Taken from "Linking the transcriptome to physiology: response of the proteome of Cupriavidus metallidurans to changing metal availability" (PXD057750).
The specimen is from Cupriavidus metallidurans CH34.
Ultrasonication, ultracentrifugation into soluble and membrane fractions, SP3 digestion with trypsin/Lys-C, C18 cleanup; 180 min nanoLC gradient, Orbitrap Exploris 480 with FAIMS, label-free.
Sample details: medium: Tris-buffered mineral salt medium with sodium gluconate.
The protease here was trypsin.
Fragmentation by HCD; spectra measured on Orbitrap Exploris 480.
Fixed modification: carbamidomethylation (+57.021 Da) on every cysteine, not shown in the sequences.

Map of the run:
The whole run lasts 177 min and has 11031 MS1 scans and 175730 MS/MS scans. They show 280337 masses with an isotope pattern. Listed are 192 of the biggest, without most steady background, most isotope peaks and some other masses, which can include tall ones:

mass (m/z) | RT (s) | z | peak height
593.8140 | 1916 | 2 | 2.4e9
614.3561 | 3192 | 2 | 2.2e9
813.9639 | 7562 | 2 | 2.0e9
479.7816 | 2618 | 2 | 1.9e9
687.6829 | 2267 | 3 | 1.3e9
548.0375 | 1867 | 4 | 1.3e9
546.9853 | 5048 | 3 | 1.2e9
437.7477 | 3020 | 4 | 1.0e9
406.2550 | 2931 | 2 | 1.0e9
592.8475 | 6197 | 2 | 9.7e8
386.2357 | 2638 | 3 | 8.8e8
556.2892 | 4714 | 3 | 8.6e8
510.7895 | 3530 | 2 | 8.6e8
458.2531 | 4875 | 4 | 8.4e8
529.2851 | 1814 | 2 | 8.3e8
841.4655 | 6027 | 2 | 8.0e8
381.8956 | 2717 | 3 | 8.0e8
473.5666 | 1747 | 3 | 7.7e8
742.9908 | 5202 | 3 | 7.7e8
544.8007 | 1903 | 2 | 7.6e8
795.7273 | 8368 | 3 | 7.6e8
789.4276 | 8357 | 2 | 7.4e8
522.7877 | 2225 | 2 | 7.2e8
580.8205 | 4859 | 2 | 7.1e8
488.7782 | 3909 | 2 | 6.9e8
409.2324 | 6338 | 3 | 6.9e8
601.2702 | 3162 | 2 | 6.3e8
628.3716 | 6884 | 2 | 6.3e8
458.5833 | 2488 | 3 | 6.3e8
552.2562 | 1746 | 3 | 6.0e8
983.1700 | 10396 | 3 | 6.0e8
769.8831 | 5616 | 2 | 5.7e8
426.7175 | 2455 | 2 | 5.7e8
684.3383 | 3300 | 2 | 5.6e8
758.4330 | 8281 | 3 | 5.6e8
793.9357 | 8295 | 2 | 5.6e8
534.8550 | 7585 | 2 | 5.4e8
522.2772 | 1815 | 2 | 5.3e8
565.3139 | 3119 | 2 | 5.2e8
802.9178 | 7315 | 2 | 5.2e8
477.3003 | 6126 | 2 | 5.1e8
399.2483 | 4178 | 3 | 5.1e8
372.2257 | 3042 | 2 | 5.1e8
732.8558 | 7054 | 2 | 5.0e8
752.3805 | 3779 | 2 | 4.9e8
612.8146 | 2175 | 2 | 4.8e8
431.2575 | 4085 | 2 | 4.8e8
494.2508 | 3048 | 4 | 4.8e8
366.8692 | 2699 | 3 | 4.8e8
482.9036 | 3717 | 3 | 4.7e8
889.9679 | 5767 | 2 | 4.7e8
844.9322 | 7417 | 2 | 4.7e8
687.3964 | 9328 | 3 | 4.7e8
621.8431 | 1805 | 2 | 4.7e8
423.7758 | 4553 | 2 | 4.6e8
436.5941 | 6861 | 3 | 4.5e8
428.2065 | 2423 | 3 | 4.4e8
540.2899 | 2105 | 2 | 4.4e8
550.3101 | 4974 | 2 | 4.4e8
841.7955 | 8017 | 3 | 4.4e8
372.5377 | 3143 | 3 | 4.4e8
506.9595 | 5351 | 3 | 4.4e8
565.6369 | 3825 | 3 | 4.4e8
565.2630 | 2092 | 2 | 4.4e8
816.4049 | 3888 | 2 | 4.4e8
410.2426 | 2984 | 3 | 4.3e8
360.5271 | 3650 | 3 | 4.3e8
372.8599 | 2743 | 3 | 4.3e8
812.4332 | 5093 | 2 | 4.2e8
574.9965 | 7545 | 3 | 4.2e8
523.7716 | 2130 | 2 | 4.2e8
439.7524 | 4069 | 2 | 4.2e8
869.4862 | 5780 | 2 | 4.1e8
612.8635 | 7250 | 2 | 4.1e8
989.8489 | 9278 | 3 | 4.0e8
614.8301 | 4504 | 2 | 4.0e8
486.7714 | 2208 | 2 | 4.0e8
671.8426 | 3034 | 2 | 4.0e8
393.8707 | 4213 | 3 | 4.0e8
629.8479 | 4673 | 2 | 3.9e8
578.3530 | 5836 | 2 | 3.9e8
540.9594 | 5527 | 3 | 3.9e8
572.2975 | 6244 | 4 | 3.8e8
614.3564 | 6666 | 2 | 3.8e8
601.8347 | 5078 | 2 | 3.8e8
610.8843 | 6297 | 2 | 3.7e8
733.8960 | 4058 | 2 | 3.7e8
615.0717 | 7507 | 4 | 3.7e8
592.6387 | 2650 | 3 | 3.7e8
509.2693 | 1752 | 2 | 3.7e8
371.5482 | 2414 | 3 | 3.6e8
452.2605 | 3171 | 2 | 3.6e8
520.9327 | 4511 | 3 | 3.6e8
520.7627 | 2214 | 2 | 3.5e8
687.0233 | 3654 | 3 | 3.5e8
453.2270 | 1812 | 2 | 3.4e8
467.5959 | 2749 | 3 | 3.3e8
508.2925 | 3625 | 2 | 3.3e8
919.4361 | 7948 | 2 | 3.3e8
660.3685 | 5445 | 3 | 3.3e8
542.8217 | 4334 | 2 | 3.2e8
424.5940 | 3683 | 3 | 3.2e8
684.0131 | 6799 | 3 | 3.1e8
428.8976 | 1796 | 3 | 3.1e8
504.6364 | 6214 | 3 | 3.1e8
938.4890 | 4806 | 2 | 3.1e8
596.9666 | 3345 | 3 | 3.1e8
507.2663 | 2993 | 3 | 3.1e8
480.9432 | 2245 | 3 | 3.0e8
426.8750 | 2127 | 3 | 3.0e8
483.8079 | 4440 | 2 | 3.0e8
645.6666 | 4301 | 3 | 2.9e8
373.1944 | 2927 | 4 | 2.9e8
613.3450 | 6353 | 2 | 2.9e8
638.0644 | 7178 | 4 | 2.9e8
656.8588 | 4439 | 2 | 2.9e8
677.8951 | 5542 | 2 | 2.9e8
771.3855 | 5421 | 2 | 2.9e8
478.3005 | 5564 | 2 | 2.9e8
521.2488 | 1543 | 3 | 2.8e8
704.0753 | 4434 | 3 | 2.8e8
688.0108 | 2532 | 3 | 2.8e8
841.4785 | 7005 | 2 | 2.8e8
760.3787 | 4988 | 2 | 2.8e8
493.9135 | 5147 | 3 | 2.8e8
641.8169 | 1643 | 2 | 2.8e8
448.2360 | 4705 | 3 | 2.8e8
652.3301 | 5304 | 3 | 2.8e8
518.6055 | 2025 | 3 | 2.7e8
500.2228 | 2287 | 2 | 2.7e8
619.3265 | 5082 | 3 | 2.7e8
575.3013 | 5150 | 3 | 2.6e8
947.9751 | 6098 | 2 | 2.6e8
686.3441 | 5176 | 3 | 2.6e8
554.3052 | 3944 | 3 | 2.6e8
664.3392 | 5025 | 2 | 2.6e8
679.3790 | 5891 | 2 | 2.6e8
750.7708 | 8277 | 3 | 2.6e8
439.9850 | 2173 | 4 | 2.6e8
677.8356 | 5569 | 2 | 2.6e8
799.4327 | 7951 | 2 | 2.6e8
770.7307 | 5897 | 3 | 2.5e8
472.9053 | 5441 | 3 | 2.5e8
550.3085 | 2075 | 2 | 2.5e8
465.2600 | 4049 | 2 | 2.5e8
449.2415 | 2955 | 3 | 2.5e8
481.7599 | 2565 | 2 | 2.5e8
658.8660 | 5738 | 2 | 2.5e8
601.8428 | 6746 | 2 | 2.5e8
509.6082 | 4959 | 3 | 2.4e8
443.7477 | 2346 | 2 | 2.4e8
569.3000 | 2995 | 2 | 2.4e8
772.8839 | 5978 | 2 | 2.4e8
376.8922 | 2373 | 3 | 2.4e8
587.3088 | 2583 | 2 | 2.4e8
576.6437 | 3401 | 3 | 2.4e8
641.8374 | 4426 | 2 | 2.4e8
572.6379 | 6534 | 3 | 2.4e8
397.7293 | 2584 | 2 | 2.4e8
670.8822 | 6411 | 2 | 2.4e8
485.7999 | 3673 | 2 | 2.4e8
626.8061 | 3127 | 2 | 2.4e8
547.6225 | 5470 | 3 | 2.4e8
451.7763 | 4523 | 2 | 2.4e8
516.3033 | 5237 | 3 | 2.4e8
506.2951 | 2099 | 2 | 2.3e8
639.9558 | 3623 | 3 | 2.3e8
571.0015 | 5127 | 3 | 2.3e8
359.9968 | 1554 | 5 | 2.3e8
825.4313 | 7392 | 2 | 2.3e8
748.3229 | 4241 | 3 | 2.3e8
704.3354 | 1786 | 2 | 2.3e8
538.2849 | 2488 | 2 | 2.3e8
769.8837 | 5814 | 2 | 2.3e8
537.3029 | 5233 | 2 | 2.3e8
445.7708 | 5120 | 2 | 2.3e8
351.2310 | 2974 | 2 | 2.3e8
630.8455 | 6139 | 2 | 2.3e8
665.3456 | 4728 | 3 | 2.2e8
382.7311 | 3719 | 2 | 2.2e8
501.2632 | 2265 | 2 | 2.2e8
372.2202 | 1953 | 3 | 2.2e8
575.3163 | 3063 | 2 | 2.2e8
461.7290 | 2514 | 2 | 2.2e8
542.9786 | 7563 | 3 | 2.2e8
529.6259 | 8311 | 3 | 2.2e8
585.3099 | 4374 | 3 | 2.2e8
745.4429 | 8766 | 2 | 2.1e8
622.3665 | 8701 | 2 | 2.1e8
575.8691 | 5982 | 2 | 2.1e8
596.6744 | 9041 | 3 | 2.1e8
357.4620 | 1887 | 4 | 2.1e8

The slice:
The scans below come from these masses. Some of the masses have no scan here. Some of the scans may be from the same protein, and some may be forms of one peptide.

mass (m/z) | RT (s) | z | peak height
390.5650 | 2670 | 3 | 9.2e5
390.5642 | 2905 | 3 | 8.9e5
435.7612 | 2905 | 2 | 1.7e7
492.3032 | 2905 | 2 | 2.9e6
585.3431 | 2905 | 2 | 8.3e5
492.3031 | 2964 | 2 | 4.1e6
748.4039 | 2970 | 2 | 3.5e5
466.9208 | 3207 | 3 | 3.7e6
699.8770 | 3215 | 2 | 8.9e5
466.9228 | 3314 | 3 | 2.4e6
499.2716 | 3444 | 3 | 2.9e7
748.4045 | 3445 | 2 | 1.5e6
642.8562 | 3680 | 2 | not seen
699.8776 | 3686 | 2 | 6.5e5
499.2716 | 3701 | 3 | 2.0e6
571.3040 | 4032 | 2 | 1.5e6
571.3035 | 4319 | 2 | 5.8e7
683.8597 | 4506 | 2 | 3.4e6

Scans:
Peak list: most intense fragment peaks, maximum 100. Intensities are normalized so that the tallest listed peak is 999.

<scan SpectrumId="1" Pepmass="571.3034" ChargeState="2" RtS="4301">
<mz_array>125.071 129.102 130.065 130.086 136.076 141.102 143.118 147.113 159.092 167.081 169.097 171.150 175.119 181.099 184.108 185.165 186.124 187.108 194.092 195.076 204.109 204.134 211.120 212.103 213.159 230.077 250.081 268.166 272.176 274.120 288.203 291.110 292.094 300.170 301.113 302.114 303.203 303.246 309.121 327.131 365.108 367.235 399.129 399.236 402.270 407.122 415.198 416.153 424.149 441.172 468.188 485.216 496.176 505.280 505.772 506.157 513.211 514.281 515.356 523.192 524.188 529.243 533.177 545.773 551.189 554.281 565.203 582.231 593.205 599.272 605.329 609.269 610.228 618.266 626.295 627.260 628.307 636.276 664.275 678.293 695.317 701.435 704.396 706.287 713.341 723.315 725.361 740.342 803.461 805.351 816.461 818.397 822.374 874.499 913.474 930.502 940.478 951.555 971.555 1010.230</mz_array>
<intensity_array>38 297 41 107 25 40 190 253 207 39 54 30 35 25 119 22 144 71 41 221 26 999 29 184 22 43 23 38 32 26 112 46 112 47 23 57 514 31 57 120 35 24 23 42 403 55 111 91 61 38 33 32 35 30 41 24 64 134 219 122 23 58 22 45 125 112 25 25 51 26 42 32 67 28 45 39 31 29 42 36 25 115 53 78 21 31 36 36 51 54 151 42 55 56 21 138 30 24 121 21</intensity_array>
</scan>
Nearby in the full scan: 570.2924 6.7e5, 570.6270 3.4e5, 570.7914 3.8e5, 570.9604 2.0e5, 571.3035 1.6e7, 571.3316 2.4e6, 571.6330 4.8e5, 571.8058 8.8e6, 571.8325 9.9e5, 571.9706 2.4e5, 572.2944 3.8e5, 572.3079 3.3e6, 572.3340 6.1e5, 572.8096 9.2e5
Peak labels: 147.113: y1; 204.134: y2; 303.203: y3; 402.270: y4; 515.356: y5; 701.435: y6; 816.461: y7; 930.502: y8; 514.281: y9 2+; 212.103: b2; 441.172: b4; 740.342: b6; 129.102: y1-H2O; 130.086: y1-NH3; 186.124: y2-H2O; 187.108: y2-NH3; 913.474: y8-NH3; 505.280: y9-H2O 2+; 505.772: y9-NH3 2+; 194.092: b2-H2O; 195.076: b2-NH3; 309.121: b3-NH3; 424.149: b4-NH3; 610.228: b5-NH3; 723.315: b6-NH3; 822.374: b7-NH3; 184.108: a2; 185.165: internal IV-CO; 213.159: internal IV; 230.077: internal ND; 272.176: internal WI-CO; 274.120: internal DW-CO; 300.170: internal WI; 302.114: internal DW; 327.131: internal PND; 399.236: internal WIV; 415.198: internal DWI; 416.153: internal NDW; 513.211: internal PNDW; 529.243: internal NDWI; 626.295: internal PNDWI; 725.361: internal PNDWIV; 159.092: immonium W
Call: NPNDWIVVGK
Confidence in the match: firm
Source protein: Glutamate and aspartate transporter subunit periplasmic-binding component of ABC superfamily (gltI, Q1LRE1)

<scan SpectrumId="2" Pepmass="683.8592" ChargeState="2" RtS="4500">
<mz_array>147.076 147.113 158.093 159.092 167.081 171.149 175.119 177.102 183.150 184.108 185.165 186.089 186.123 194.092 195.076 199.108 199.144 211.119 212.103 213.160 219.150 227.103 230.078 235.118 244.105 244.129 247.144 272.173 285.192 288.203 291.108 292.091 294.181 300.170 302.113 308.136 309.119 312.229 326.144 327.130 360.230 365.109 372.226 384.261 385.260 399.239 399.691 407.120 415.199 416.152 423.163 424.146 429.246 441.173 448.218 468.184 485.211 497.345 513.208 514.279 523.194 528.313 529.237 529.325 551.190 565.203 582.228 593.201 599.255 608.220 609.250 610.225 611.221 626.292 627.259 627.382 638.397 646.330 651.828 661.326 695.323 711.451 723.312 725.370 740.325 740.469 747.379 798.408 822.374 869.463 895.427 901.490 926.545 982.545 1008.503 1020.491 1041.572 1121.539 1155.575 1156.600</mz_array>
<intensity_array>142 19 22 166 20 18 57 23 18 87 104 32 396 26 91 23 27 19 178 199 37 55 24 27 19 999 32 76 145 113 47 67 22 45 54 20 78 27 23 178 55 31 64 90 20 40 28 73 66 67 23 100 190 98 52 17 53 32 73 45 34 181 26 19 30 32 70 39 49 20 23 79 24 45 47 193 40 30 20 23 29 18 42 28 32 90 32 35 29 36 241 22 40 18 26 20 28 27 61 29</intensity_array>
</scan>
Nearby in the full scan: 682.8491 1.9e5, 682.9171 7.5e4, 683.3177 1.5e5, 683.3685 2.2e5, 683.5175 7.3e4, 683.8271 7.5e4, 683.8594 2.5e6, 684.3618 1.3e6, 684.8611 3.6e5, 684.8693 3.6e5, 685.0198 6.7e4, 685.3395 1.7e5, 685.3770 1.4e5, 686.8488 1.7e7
Relative to scan 1, the neutral mass is about 225.11 Da heavier. The peaks in common include that scan's b2 and b4. Shifted by that mass: that scan's y1 to 372.226 (y3 here), y2 to 429.246 (y4 here), y3 to 528.313 (y5 here), y4 to 627.382 (y6 here), y5 to 740.469 (y7 here).
Peak labels: 147.076: y1; 244.129: y2; 372.226: y3; 429.246: y4; 528.313: y5; 627.382: y6; 740.469: y7; 926.545: y8; 1041.572: y9; 212.103: b2; 326.144: b3; 441.173: b4; 227.103: y2-NH3; 194.092: b2-H2O; 195.076: b2-NH3; 308.136: b3-H2O; 309.119: b3-NH3; 423.163: b4-H2O; 424.146: b4-NH3; 610.225: b5-NH3; 723.312: b6-NH3; 822.374: b7-NH3; 184.108: a2; 171.149: internal VV-CO; 185.165: internal IV-CO; 186.123: internal GK; 199.144: internal VV; 213.160: internal IV; 230.078: internal ND; 285.192: internal VGK; 300.170: internal WI; 302.113: internal DW; 312.229: internal IVV; 327.130: internal PND; 384.261: internal VVGK; 399.239: internal WIV; 415.199: internal DWI; 513.208: internal PNDW; 529.237: internal NDWI; 626.292: internal PNDWI; 159.092: immonium W
Call: NPNDWIVVGKPQ
Confidence in the match: firm
Source protein: Glutamate and aspartate transporter subunit periplasmic-binding component of ABC superfamily (gltI, Q1LRE1)

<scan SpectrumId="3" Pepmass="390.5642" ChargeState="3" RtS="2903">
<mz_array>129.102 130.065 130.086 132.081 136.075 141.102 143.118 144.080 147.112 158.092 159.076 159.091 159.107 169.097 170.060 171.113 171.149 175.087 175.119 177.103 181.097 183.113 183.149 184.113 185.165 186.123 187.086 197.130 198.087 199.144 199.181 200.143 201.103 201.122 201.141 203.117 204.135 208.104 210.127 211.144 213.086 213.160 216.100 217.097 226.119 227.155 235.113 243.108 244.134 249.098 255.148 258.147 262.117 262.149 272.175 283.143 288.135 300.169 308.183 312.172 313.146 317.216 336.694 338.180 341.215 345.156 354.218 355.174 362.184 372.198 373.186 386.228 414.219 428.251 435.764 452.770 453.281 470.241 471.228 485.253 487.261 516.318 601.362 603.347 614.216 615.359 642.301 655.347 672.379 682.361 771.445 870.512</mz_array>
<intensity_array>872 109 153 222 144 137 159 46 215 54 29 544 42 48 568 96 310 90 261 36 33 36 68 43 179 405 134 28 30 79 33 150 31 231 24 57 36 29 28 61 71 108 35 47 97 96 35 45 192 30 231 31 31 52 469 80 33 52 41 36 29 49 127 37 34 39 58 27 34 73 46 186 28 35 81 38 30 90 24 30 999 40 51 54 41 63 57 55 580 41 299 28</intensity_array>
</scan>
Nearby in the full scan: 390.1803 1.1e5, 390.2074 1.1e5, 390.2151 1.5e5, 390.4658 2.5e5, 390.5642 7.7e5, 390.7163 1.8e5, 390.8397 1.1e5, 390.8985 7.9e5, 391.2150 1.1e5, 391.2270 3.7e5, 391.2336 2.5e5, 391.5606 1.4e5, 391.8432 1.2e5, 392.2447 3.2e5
Peak labels: 175.119: y1; 262.149: y2; 487.261: y4; 244.134: y4 2+; 615.359: y5; 308.183: y5 2+; 672.379: y6; 336.694: y6 2+; 771.445: y7; 386.228: y7 2+; 870.512: y8; 435.764: y8 2+; 300.169: b2; 158.092: y1-NH3; 372.198: y3-H2O; 373.186: y3-NH3; 470.241: y4-NH3; 655.347: y6-NH3; 272.175: a2; 159.091: immonium W
Call: WIVVGKPQSR
Confidence in the match: firm
Source protein: Glutamate and aspartate transporter subunit periplasmic-binding component of ABC superfamily (gltI, Q1LRE1)

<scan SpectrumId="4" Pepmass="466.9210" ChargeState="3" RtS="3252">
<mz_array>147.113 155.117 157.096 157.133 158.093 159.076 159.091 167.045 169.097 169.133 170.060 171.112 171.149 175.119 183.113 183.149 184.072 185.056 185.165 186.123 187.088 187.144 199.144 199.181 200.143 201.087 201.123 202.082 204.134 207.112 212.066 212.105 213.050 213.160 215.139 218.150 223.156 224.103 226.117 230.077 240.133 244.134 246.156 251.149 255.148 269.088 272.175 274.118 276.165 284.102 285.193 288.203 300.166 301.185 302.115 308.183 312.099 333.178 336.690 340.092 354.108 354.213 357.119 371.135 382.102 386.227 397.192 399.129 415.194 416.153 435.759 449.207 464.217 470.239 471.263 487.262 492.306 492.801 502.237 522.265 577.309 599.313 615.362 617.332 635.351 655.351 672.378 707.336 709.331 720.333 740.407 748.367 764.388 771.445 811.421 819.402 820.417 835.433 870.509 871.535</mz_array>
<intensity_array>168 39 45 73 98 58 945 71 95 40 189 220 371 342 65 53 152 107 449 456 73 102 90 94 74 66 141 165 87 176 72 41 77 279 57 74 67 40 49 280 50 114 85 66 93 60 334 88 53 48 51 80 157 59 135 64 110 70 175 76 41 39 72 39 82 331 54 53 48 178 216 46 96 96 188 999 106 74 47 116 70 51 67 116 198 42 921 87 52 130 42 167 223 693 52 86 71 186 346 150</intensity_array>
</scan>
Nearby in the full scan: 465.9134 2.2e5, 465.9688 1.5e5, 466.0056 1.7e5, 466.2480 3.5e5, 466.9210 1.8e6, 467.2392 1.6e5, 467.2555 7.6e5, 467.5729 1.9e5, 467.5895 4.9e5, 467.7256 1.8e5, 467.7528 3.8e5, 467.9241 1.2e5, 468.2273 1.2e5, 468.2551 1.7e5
Relative to scan 3, the neutral mass is about 229.07 Da heavier. Recurring here: scan 3's y5, y5 2+, y6, y6 2+, y7, y7 2+, y8 and y8 2+.
Peak labels: 175.119: y1; 487.262: y4; 244.134: y4 2+; 615.362: y5; 308.183: y5 2+; 672.378: y6; 336.690: y6 2+; 771.445: y7; 386.227: y7 2+; 870.509: y8; 435.759: y8 2+; 492.306: y9 2+; 230.077: b2; 416.153: b3; 158.093: y1-NH3; 470.239: y4-NH3; 655.351: y6-NH3; 212.066: b2-H2O; 213.050: b2-NH3; 399.129: b3-NH3; 202.082: a2; 157.096: internal VG; 171.149: internal VV-CO; 185.165: internal IV-CO; 186.123: internal GK; 199.144: internal VV; 213.160: internal IV; 226.117: internal PQ; 274.118: internal DW-CO; 285.193: internal VGK; 302.115: internal DW; 354.213: internal KPQ; 415.194: internal DWI; 159.091: immonium W
Call: NDWIVVGKPQSR
Confidence in the match: firm
Source protein: Glutamate and aspartate transporter subunit periplasmic-binding component of ABC superfamily (gltI, Q1LRE1)

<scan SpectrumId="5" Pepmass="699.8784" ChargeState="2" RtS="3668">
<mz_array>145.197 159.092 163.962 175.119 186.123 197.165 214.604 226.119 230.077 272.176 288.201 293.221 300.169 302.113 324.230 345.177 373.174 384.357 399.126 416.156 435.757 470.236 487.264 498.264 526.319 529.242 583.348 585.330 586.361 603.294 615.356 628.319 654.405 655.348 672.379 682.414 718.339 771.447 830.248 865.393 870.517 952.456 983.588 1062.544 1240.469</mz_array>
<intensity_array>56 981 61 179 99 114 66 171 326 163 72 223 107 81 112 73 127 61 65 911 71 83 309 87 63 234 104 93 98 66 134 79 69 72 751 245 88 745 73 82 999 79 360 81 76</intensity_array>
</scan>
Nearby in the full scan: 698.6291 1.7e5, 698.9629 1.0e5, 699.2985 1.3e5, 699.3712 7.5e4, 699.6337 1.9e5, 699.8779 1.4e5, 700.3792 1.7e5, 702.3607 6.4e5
Same neutral mass as scan 4, at another charge, but 7 min later. Shared peaks include that scan's b3, y1, y4, y5, y6, y7, y8 and y8 2+.
Peak labels: 175.119: y1; 487.264: y4; 615.356: y5; 672.379: y6; 771.447: y7; 870.517: y8; 435.757: y8 2+; 983.588: y9; 230.077: b2; 416.156: b3; 529.242: b4; 470.236: y4-NH3; 655.348: y6-NH3; 399.126: b3-NH3; 186.123: internal GK; 226.119: internal PQ; 272.176: internal WI-CO; 300.169: internal WI; 302.113: internal DW; 159.092: immonium W
Call: NDWIVVGKPQSR
Confidence in the match: firm
Source protein: Glutamate and aspartate transporter subunit periplasmic-binding component of ABC superfamily (gltI, Q1LRE1)

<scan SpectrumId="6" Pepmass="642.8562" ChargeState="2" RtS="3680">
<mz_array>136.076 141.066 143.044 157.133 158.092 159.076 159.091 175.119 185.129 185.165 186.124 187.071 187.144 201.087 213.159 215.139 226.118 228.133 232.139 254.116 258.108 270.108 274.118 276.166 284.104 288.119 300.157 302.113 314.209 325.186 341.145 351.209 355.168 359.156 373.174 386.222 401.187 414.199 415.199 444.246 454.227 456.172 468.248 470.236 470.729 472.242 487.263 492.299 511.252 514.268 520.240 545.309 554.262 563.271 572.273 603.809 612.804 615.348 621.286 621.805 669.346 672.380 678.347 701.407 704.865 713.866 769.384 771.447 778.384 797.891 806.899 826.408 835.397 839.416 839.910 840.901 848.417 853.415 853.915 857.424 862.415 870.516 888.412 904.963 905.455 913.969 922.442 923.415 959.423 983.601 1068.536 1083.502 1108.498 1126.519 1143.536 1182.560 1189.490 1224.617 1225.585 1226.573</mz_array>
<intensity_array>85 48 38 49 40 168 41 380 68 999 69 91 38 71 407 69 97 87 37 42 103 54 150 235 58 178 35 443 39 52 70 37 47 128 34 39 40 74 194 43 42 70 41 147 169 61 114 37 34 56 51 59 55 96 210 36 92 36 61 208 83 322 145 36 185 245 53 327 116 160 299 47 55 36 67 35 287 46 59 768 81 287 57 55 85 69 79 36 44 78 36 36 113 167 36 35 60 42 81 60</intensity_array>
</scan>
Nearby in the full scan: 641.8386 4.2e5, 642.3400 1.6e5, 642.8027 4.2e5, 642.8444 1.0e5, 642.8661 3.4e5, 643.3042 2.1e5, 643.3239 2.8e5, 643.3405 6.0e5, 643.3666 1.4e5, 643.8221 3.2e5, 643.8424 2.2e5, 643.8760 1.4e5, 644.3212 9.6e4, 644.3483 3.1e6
Compared with scan 4, this peptide measures about 114.04 Da lighter. The peaks in common include that scan's y1, y4, y6, y7, y7 2+, y8 and y9 2+. Moved by the same mass: scan 4's b3 to 302.113 (b2 here).
Peak labels: 175.119: y1; 487.263: y4; 672.380: y6; 771.447: y7; 386.222: y7 2+; 870.516: y8; 983.601: y9; 492.299: y9 2+; 302.113: b2; 415.199: b3; 514.268: b4; 158.092: y1-NH3; 470.236: y4-NH3; 284.104: b2-H2O; 274.118: a2; 159.091: immonium W
Call: DWIVVGKPQSR
Confidence in the match: firm
Source protein: Glutamate and aspartate transporter subunit periplasmic-binding component of ABC superfamily (gltI, Q1LRE1)

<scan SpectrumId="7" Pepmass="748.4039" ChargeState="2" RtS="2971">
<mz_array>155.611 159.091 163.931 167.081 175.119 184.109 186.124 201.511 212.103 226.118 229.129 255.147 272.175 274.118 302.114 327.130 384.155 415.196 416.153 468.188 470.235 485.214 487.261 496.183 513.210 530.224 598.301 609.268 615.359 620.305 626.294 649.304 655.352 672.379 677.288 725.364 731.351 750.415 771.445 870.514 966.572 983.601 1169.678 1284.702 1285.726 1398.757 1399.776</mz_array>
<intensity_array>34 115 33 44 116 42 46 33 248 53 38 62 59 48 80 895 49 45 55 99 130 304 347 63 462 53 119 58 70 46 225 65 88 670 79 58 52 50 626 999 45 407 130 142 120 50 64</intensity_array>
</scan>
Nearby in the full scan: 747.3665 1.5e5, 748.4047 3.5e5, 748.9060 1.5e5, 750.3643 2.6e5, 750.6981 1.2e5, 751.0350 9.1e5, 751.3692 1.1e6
Against scan 5, this peptide measures about 97.05 Da heavier. Shared peaks include scan 5's y1, y4, y5, y6, y7, y8 and y9. Moved by the same mass: that scan's b2 to 327.130 (b3 here), b3 to 513.210 (b4 here), b4 to 626.294 (b5 here).
Peak labels: 175.119: y1; 487.261: y4; 615.359: y5; 672.379: y6; 771.445: y7; 870.514: y8; 983.601: y9; 1169.678: y10; 1284.702: y11; 1398.757: y12; 212.103: b2; 327.130: b3; 513.210: b4; 626.294: b5; 725.364: b6; 470.235: y4-NH3; 655.352: y6-NH3; 966.572: y9-NH3; 496.183: b4-NH3; 609.268: b5-NH3; 184.109: a2; 485.214: a4; 598.301: a5; 186.124: internal GK; 226.118: internal PQ; 274.118: internal DW-CO; 302.114: internal DW; 415.196: internal DWI; 416.153: internal NDW; 159.091: immonium W
Call: PNDWIVVGKPQSR
Confidence in the match: firm
Source protein: Glutamate and aspartate transporter subunit periplasmic-binding component of ABC superfamily (gltI, Q1LRE1)

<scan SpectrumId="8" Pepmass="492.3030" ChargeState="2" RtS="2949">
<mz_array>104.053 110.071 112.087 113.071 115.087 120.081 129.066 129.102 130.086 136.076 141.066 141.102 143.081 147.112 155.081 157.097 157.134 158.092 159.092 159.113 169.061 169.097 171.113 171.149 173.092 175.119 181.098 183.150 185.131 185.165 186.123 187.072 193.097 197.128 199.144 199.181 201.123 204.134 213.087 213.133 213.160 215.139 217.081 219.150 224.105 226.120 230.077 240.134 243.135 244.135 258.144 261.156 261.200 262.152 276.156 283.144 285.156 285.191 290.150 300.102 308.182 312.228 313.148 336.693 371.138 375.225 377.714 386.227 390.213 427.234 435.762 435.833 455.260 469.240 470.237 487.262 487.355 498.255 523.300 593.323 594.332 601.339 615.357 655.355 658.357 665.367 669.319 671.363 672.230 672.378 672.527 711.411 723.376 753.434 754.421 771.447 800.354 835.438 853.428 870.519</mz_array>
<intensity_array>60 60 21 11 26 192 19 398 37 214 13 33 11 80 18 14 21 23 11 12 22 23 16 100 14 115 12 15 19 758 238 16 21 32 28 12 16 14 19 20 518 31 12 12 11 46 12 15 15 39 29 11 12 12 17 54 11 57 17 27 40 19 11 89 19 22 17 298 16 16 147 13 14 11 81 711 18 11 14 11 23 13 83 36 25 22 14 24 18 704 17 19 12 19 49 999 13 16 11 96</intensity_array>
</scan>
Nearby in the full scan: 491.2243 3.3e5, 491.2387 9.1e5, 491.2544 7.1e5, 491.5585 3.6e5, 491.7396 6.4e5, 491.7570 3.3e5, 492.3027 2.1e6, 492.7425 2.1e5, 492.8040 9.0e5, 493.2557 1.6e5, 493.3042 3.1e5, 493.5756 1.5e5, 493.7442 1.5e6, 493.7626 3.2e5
Against scan 3, this peptide measures about 186.08 Da lighter. The peaks in common include that scan's y5, y5 2+, y6, y6 2+, y7, y7 2+, y8 and y8 2+.
Peak labels: 175.119: y1; 262.152: y2; 390.213: y3; 487.262: y4; 244.135: y4 2+; 615.357: y5; 308.182: y5 2+; 672.378: y6; 336.693: y6 2+; 771.447: y7; 386.227: y7 2+; 870.519: y8; 435.762: y8 2+; 213.160: b2; 312.228: b3; 158.092: y1-NH3; 470.237: y4-NH3; 655.355: y6-NH3; 753.434: y7-H2O; 754.421: y7-NH3; 377.714: y7-NH3 2+; 185.165: a2; 129.102: internal VG-CO; 157.097: internal VG; 171.149: internal VV-CO; 186.123: internal GK; 199.144: internal VV; 226.120: internal PQ; 285.191: internal VGK; 313.148: internal PQS; 112.087: immonium R-NH3
Call: IVVGKPQSR
Confidence in the match: firm
Source protein: Glutamate and aspartate transporter subunit periplasmic-binding component of ABC superfamily (gltI, Q1LRE1)

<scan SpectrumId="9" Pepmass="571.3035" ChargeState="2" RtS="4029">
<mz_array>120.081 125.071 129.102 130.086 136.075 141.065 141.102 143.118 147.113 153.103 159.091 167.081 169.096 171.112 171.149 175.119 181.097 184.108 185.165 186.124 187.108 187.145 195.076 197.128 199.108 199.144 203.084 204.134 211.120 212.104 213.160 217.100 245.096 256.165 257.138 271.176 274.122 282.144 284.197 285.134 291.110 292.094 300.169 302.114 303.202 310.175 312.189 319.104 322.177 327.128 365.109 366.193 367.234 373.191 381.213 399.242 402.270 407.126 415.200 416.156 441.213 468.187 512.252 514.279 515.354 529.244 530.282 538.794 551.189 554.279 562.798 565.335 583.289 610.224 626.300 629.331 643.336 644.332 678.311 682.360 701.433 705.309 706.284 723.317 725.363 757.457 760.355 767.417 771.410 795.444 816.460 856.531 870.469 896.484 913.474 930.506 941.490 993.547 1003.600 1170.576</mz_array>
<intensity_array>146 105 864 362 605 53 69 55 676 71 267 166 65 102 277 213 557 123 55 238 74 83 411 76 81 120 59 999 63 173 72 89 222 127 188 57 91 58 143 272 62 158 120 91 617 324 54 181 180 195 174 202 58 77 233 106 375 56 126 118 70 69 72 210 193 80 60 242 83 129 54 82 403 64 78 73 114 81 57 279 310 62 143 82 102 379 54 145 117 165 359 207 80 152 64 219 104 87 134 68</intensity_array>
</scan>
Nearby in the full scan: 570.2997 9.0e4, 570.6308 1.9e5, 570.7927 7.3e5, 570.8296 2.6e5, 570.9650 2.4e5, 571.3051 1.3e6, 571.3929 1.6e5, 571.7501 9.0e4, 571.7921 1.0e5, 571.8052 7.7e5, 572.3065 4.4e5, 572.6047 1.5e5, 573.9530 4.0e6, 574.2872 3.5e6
The same precursor as scan 1, but 5 min earlier. The peaks in common include that scan's y2, y3, y4, y5, y6, y7, y8 and y9 2+.
Peak labels: 147.113: y1; 204.134: y2; 303.202: y3; 402.270: y4; 515.354: y5; 701.433: y6; 816.460: y7; 930.506: y8; 514.279: y9 2+; 212.104: b2; 129.102: y1-H2O; 130.086: y1-NH3; 186.124: y2-H2O; 187.108: y2-NH3; 913.474: y8-NH3; 195.076: b2-NH3; 610.224: b5-NH3; 184.108: a2; 256.165: internal VVG; 327.128: internal PND; 415.200: internal DWI; 416.156: internal NDW; 529.244: internal NDWI; 725.363: internal PNDWIV; 159.091: immonium W
Call: NPNDWIVVGK
Confidence in the match: firm
Source protein: Glutamate and aspartate transporter subunit periplasmic-binding component of ABC superfamily (gltI, Q1LRE1)

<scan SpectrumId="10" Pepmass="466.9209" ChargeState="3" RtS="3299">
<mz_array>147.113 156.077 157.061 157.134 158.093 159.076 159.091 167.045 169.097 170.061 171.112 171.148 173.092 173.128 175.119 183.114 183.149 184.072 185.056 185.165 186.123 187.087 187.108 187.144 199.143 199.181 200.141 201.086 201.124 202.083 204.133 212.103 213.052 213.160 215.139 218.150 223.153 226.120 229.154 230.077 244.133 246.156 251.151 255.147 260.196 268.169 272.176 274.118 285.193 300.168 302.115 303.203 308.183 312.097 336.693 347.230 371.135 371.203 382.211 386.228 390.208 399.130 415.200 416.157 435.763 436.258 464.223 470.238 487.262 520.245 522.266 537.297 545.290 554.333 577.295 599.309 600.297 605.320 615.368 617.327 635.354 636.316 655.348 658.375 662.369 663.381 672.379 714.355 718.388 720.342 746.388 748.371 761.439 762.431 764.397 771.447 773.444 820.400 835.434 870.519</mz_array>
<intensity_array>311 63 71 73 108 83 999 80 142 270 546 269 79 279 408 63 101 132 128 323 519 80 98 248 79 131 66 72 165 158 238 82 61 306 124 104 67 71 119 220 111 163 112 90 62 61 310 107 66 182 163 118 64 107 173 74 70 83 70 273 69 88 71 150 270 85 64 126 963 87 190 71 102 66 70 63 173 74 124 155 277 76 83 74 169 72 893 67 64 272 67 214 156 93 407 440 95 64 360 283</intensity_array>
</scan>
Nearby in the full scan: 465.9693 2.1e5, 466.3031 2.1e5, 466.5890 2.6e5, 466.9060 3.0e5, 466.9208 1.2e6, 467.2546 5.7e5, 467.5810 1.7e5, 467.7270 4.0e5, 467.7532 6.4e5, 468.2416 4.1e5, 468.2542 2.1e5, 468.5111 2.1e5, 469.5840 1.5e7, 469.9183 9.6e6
The same precursor as scan 4. Recurring here: that scan's y4 2+, y5 2+, y6, y6 2+, y7, y7 2+, y8 and y8 2+.
Peak labels: 175.119: y1; 390.208: y3; 487.262: y4; 244.133: y4 2+; 308.183: y5 2+; 672.379: y6; 336.693: y6 2+; 771.447: y7; 386.228: y7 2+; 870.519: y8; 435.763: y8 2+; 230.077: b2; 416.157: b3; 158.093: y1-NH3; 470.238: y4-NH3; 655.348: y6-NH3; 213.052: b2-NH3; 399.130: b3-NH3; 202.083: a2; 285.193: internal VGK; 415.200: internal DWI; 159.091: immonium W
Call: NDWIVVGKPQSR
Confidence in the match: firm
Source protein: Glutamate and aspartate transporter subunit periplasmic-binding component of ABC superfamily (gltI, Q1LRE1)

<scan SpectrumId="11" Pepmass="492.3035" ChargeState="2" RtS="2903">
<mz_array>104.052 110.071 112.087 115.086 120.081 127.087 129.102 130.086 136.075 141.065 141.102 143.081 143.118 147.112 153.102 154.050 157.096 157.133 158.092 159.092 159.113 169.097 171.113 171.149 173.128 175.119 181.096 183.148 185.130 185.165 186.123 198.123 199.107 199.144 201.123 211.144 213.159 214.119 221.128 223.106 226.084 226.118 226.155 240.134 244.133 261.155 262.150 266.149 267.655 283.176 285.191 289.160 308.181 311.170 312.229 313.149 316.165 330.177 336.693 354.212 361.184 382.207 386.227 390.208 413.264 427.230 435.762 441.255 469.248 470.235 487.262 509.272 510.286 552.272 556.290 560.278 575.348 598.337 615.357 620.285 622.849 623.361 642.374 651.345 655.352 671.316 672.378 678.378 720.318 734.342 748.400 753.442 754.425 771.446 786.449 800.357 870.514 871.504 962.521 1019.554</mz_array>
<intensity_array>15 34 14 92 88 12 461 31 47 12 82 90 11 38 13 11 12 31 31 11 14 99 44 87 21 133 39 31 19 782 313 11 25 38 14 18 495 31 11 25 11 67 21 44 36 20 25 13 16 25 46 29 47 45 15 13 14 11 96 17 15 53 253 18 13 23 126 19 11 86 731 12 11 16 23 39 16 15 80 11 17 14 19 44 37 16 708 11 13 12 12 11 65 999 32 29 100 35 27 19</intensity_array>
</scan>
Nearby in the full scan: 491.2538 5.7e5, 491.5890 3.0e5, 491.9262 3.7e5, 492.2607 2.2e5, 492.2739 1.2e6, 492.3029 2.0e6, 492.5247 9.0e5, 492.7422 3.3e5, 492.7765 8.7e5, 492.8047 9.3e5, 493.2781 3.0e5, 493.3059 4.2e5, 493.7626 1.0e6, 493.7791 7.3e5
Same precursor as scan 8. The peaks in common include that scan's y5, y5 2+, y6, y6 2+, y7, y7 2+, y8 and y8 2+.
Peak labels: 175.119: y1; 262.150: y2; 390.208: y3; 487.262: y4; 244.133: y4 2+; 615.357: y5; 308.181: y5 2+; 672.378: y6; 336.693: y6 2+; 771.446: y7; 386.227: y7 2+; 870.514: y8; 435.762: y8 2+; 213.159: b2; 312.229: b3; 158.092: y1-NH3; 469.248: y4-H2O; 470.235: y4-NH3; 655.352: y6-NH3; 753.442: y7-H2O; 754.425: y7-NH3; 185.165: a2; 129.102: internal VG-CO; 157.096: internal VG; 171.149: internal VV-CO; 186.123: internal GK; 198.123: internal PQ-CO; 199.144: internal VV; 226.118: internal PQ; 226.155: internal KP; 283.176: internal GKP; 285.191: internal VGK; 313.149: internal PQS; 354.212: internal KPQ; 112.087: immonium R-NH3
Call: IVVGKPQSR
Confidence in the match: firm
Source protein: Glutamate and aspartate transporter subunit periplasmic-binding component of ABC superfamily (gltI, Q1LRE1)

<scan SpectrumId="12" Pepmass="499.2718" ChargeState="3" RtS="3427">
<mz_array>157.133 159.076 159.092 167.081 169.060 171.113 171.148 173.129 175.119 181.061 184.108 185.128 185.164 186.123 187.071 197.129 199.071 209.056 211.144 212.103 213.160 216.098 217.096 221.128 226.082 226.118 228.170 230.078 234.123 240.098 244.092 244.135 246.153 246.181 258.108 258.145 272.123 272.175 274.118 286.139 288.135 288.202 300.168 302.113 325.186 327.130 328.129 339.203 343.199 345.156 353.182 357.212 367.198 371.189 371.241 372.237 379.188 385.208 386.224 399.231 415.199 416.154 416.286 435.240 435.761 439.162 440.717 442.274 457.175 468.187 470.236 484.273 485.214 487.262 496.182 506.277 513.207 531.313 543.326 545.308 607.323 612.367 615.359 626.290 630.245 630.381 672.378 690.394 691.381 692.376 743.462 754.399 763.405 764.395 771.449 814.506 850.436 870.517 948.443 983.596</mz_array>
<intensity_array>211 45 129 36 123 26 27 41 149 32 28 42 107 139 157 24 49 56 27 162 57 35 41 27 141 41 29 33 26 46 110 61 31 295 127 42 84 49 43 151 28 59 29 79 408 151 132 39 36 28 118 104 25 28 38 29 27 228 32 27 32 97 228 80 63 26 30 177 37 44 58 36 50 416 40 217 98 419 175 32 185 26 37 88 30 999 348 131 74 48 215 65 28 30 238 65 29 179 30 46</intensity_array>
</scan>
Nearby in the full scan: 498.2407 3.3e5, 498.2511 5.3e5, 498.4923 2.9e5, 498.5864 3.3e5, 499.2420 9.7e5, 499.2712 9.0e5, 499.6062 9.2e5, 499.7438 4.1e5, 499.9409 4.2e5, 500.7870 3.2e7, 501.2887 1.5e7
The same neutral mass as scan 7, at another charge, but 8 min later. The peaks in common include scan 7's b5, y1, y4, y5, y6, y7, y8 and y9.
Peak labels: 175.119: y1; 487.262: y4; 244.135: y4 2+; 615.359: y5; 672.378: y6; 771.449: y7; 386.224: y7 2+; 870.517: y8; 435.761: y8 2+; 983.596: y9; 212.103: b2; 327.130: b3; 513.207: b4; 626.290: b5; 470.236: y4-NH3; 496.182: b4-NH3; 184.108: a2; 485.214: a4; 415.199: internal DWI; 416.154: internal NDW; 159.092: immonium W
Call: PNDWIVVGKPQSR
Confidence in the match: firm
Source protein: Glutamate and aspartate transporter subunit periplasmic-binding component of ABC superfamily (gltI, Q1LRE1)

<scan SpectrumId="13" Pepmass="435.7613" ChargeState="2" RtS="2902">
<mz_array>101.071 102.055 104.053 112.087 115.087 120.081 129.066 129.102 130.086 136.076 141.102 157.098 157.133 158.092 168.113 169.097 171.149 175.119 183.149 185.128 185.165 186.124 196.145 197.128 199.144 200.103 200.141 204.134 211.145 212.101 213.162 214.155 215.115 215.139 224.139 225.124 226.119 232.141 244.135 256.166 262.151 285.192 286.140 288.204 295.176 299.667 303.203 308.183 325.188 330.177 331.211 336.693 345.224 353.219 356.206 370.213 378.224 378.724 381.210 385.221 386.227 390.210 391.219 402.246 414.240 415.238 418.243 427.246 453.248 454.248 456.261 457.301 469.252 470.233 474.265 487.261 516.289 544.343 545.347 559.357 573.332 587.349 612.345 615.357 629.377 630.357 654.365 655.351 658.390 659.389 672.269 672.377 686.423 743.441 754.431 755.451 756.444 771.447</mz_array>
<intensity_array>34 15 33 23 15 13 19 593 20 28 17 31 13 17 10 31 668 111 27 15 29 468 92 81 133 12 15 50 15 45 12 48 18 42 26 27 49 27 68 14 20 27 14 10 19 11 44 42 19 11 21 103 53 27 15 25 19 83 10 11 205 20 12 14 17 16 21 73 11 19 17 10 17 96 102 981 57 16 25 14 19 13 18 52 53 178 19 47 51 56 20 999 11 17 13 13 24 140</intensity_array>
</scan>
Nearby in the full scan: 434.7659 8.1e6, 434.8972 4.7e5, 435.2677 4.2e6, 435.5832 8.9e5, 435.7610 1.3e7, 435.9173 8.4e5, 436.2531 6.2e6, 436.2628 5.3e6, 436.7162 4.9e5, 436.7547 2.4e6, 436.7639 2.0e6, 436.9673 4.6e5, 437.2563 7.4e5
Relative to scan 8, the neutral mass is about 113.08 Da lighter. The peaks in common include scan 8's y4, y4 2+, y5, y5 2+, y6, y6 2+, y7 and y7 2+. Shifted by that mass: that scan's b3 to 199.144 (b2 here).
Peak labels: 175.119: y1; 262.151: y2; 390.210: y3; 487.261: y4; 244.135: y4 2+; 615.357: y5; 308.183: y5 2+; 672.377: y6; 336.693: y6 2+; 771.447: y7; 386.227: y7 2+; 199.144: b2; 256.166: b3; 158.092: y1-NH3; 469.252: y4-H2O; 470.233: y4-NH3; 299.667: y5-NH3 2+; 654.365: y6-H2O; 655.351: y6-NH3; 171.149: a2; 427.246: p-NH3 2+; 129.102: internal VG-CO; 157.098: internal VG; 186.124: internal GK; 226.119: internal PQ; 285.192: internal VGK; 101.071: immonium Q; 112.087: immonium R-NH3
Call: VVGKPQSR
Confidence in the match: firm
Source protein: Glutamate and aspartate transporter subunit periplasmic-binding component of ABC superfamily (gltI, Q1LRE1)

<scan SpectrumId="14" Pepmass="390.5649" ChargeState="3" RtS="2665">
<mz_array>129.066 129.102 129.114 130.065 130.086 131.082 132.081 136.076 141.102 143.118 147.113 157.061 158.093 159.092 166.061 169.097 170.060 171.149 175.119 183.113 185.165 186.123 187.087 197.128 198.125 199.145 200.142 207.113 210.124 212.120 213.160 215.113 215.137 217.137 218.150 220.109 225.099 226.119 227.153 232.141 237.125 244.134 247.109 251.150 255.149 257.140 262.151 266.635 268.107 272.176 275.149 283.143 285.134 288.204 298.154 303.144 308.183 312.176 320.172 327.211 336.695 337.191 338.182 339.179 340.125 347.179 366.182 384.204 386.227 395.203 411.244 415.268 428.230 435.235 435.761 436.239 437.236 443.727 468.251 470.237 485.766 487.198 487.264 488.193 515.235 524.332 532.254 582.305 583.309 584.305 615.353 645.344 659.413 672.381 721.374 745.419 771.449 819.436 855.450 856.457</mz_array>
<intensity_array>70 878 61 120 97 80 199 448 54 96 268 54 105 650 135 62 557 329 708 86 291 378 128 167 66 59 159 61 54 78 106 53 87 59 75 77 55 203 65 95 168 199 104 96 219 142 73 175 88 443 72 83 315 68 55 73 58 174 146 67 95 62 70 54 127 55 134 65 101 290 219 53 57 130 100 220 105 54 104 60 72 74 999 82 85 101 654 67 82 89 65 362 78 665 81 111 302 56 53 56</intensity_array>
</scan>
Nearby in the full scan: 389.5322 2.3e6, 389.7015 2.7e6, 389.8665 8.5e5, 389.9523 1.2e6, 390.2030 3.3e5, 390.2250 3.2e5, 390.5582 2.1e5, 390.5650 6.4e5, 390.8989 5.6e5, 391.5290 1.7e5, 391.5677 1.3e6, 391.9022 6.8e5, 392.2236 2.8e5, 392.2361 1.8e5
Same precursor as scan 3, but 4 min earlier. Shared peaks include scan 3's y4 2+, y5, y5 2+, y6, y6 2+, y7, y7 2+ and y8 2+.
Peak labels: 175.119: y1; 262.151: y2; 487.264: y4; 244.134: y4 2+; 615.353: y5; 308.183: y5 2+; 672.381: y6; 336.695: y6 2+; 771.449: y7; 386.227: y7 2+; 435.761: y8 2+; 158.093: y1-NH3; 470.237: y4-NH3; 272.176: a2; 129.114: immonium R; 159.092: immonium W
Call: WIVVGKPQSR
Confidence in the match: firm
Source protein: Glutamate and aspartate transporter subunit periplasmic-binding component of ABC superfamily (gltI, Q1LRE1)

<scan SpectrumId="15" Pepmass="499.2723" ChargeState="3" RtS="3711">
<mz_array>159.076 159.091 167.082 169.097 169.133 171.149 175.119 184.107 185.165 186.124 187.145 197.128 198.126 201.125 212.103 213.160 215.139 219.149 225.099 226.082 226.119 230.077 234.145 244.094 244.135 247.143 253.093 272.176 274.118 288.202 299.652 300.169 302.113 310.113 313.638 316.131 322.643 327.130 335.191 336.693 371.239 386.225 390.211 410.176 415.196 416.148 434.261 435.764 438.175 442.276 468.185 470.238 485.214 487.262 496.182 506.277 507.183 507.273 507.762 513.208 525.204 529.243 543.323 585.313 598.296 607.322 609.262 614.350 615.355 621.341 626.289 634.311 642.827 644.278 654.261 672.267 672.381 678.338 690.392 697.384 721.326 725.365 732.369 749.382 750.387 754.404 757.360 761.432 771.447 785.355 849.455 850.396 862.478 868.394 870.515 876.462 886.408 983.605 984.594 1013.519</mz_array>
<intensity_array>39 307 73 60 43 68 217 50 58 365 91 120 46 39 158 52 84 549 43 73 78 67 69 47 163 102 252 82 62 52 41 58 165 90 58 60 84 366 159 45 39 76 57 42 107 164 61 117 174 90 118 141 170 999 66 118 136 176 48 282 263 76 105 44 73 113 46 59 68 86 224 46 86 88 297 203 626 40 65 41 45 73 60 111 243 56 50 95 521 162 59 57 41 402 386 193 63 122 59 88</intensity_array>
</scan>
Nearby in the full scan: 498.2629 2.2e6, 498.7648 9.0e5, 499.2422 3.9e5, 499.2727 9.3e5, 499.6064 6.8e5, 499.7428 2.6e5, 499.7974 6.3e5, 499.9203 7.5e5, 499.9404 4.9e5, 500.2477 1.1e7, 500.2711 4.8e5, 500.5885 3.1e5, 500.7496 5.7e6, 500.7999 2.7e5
Same precursor as scan 12, but 5 min later. The peaks in common include scan 12's y4 2+, y5, y6, y7, y7 2+, y8, y8 2+ and y9.
Peak labels: 175.119: y1; 390.211: y3; 487.262: y4; 244.135: y4 2+; 615.355: y5; 672.381: y6; 336.693: y6 2+; 771.447: y7; 386.225: y7 2+; 870.515: y8; 435.764: y8 2+; 983.605: y9; 212.103: b2; 327.130: b3; 513.208: b4; 626.289: b5; 725.365: b6; 470.238: y4-NH3; 496.182: b4-NH3; 609.262: b5-NH3; 184.107: a2; 485.214: a4; 598.296: a5; 415.196: internal DWI; 529.243: internal NDWI; 159.091: immonium W
Call: PNDWIVVGKPQSR
Confidence in the match: firm
Source protein: Glutamate and aspartate transporter subunit periplasmic-binding component of ABC superfamily (gltI, Q1LRE1)

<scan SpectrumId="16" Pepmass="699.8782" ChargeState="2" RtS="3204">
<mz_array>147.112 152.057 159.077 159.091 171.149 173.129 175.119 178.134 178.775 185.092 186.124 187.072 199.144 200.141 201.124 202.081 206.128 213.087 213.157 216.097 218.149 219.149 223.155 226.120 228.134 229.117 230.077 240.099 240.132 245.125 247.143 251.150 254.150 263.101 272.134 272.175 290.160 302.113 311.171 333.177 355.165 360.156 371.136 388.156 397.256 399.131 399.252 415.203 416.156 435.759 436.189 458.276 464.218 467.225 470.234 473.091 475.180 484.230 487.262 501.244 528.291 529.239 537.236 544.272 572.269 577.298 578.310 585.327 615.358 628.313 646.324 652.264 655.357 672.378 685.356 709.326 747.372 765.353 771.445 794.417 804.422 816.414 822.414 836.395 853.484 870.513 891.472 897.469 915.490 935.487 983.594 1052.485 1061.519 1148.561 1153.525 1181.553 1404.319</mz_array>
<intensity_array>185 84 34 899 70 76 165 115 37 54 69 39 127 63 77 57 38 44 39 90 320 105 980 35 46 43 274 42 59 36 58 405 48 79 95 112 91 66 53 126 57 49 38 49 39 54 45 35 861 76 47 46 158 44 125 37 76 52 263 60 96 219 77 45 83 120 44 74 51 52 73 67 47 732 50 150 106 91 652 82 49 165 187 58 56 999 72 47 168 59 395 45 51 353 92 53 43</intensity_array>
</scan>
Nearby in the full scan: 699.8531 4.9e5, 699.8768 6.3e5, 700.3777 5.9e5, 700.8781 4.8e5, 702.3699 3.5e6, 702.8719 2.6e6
The same precursor as scan 5, but 8 min earlier. Shared peaks include scan 5's y1, y4, y5, y6, y7, y8, y8 2+ and y9.
Peak labels: 175.119: y1; 487.262: y4; 615.358: y5; 672.378: y6; 771.445: y7; 870.513: y8; 435.759: y8 2+; 983.594: y9; 230.077: b2; 416.156: b3; 529.239: b4; 628.313: b5; 245.125: y2-NH3; 470.234: y4-NH3; 655.357: y6-NH3; 853.484: y8-NH3; 399.131: b3-NH3; 202.081: a2; 388.156: a3; 501.244: a4; 171.149: internal VV-CO; 186.124: internal GK; 199.144: internal VV; 213.157: internal IV; 216.097: internal QS; 226.120: internal PQ; 302.113: internal DW; 159.091: immonium W
Call: NDWIVVGKPQSR
Confidence in the match: firm
Source protein: Glutamate and aspartate transporter subunit periplasmic-binding component of ABC superfamily (gltI, Q1LRE1)

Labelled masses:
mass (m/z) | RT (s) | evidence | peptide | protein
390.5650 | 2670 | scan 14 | WIVVGKPQSR | gltI
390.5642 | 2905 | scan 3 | WIVVGKPQSR | gltI
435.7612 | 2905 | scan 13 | VVGKPQSR | gltI
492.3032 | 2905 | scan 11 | IVVGKPQSR | gltI
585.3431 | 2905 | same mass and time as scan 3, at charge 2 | WIVVGKPQSR | gltI
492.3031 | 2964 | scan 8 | IVVGKPQSR | gltI
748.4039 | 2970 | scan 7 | PNDWIVVGKPQSR | gltI
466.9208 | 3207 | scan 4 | NDWIVVGKPQSR | gltI
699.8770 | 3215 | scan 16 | NDWIVVGKPQSR | gltI
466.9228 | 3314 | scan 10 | NDWIVVGKPQSR | gltI
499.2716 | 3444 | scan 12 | PNDWIVVGKPQSR | gltI
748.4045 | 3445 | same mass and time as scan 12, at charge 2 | PNDWIVVGKPQSR | gltI
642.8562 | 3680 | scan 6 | DWIVVGKPQSR | gltI
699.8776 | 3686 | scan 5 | NDWIVVGKPQSR | gltI
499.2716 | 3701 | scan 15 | PNDWIVVGKPQSR | gltI
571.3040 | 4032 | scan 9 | NPNDWIVVGK | gltI
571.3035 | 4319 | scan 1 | NPNDWIVVGK | gltI
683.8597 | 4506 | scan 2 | NPNDWIVVGKPQ | gltI

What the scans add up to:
- Scans 1, 2, 3, 4, 5, 6, 7, 8, 9, 10, 11, 12, 13, 14, 15 and 16: 8 peptides of Glutamate and aspartate transporter subunit periplasmic-binding component of ABC superfamily (gltI, Q1LRE1). These scans cover residues 215-228 of its 299 residues.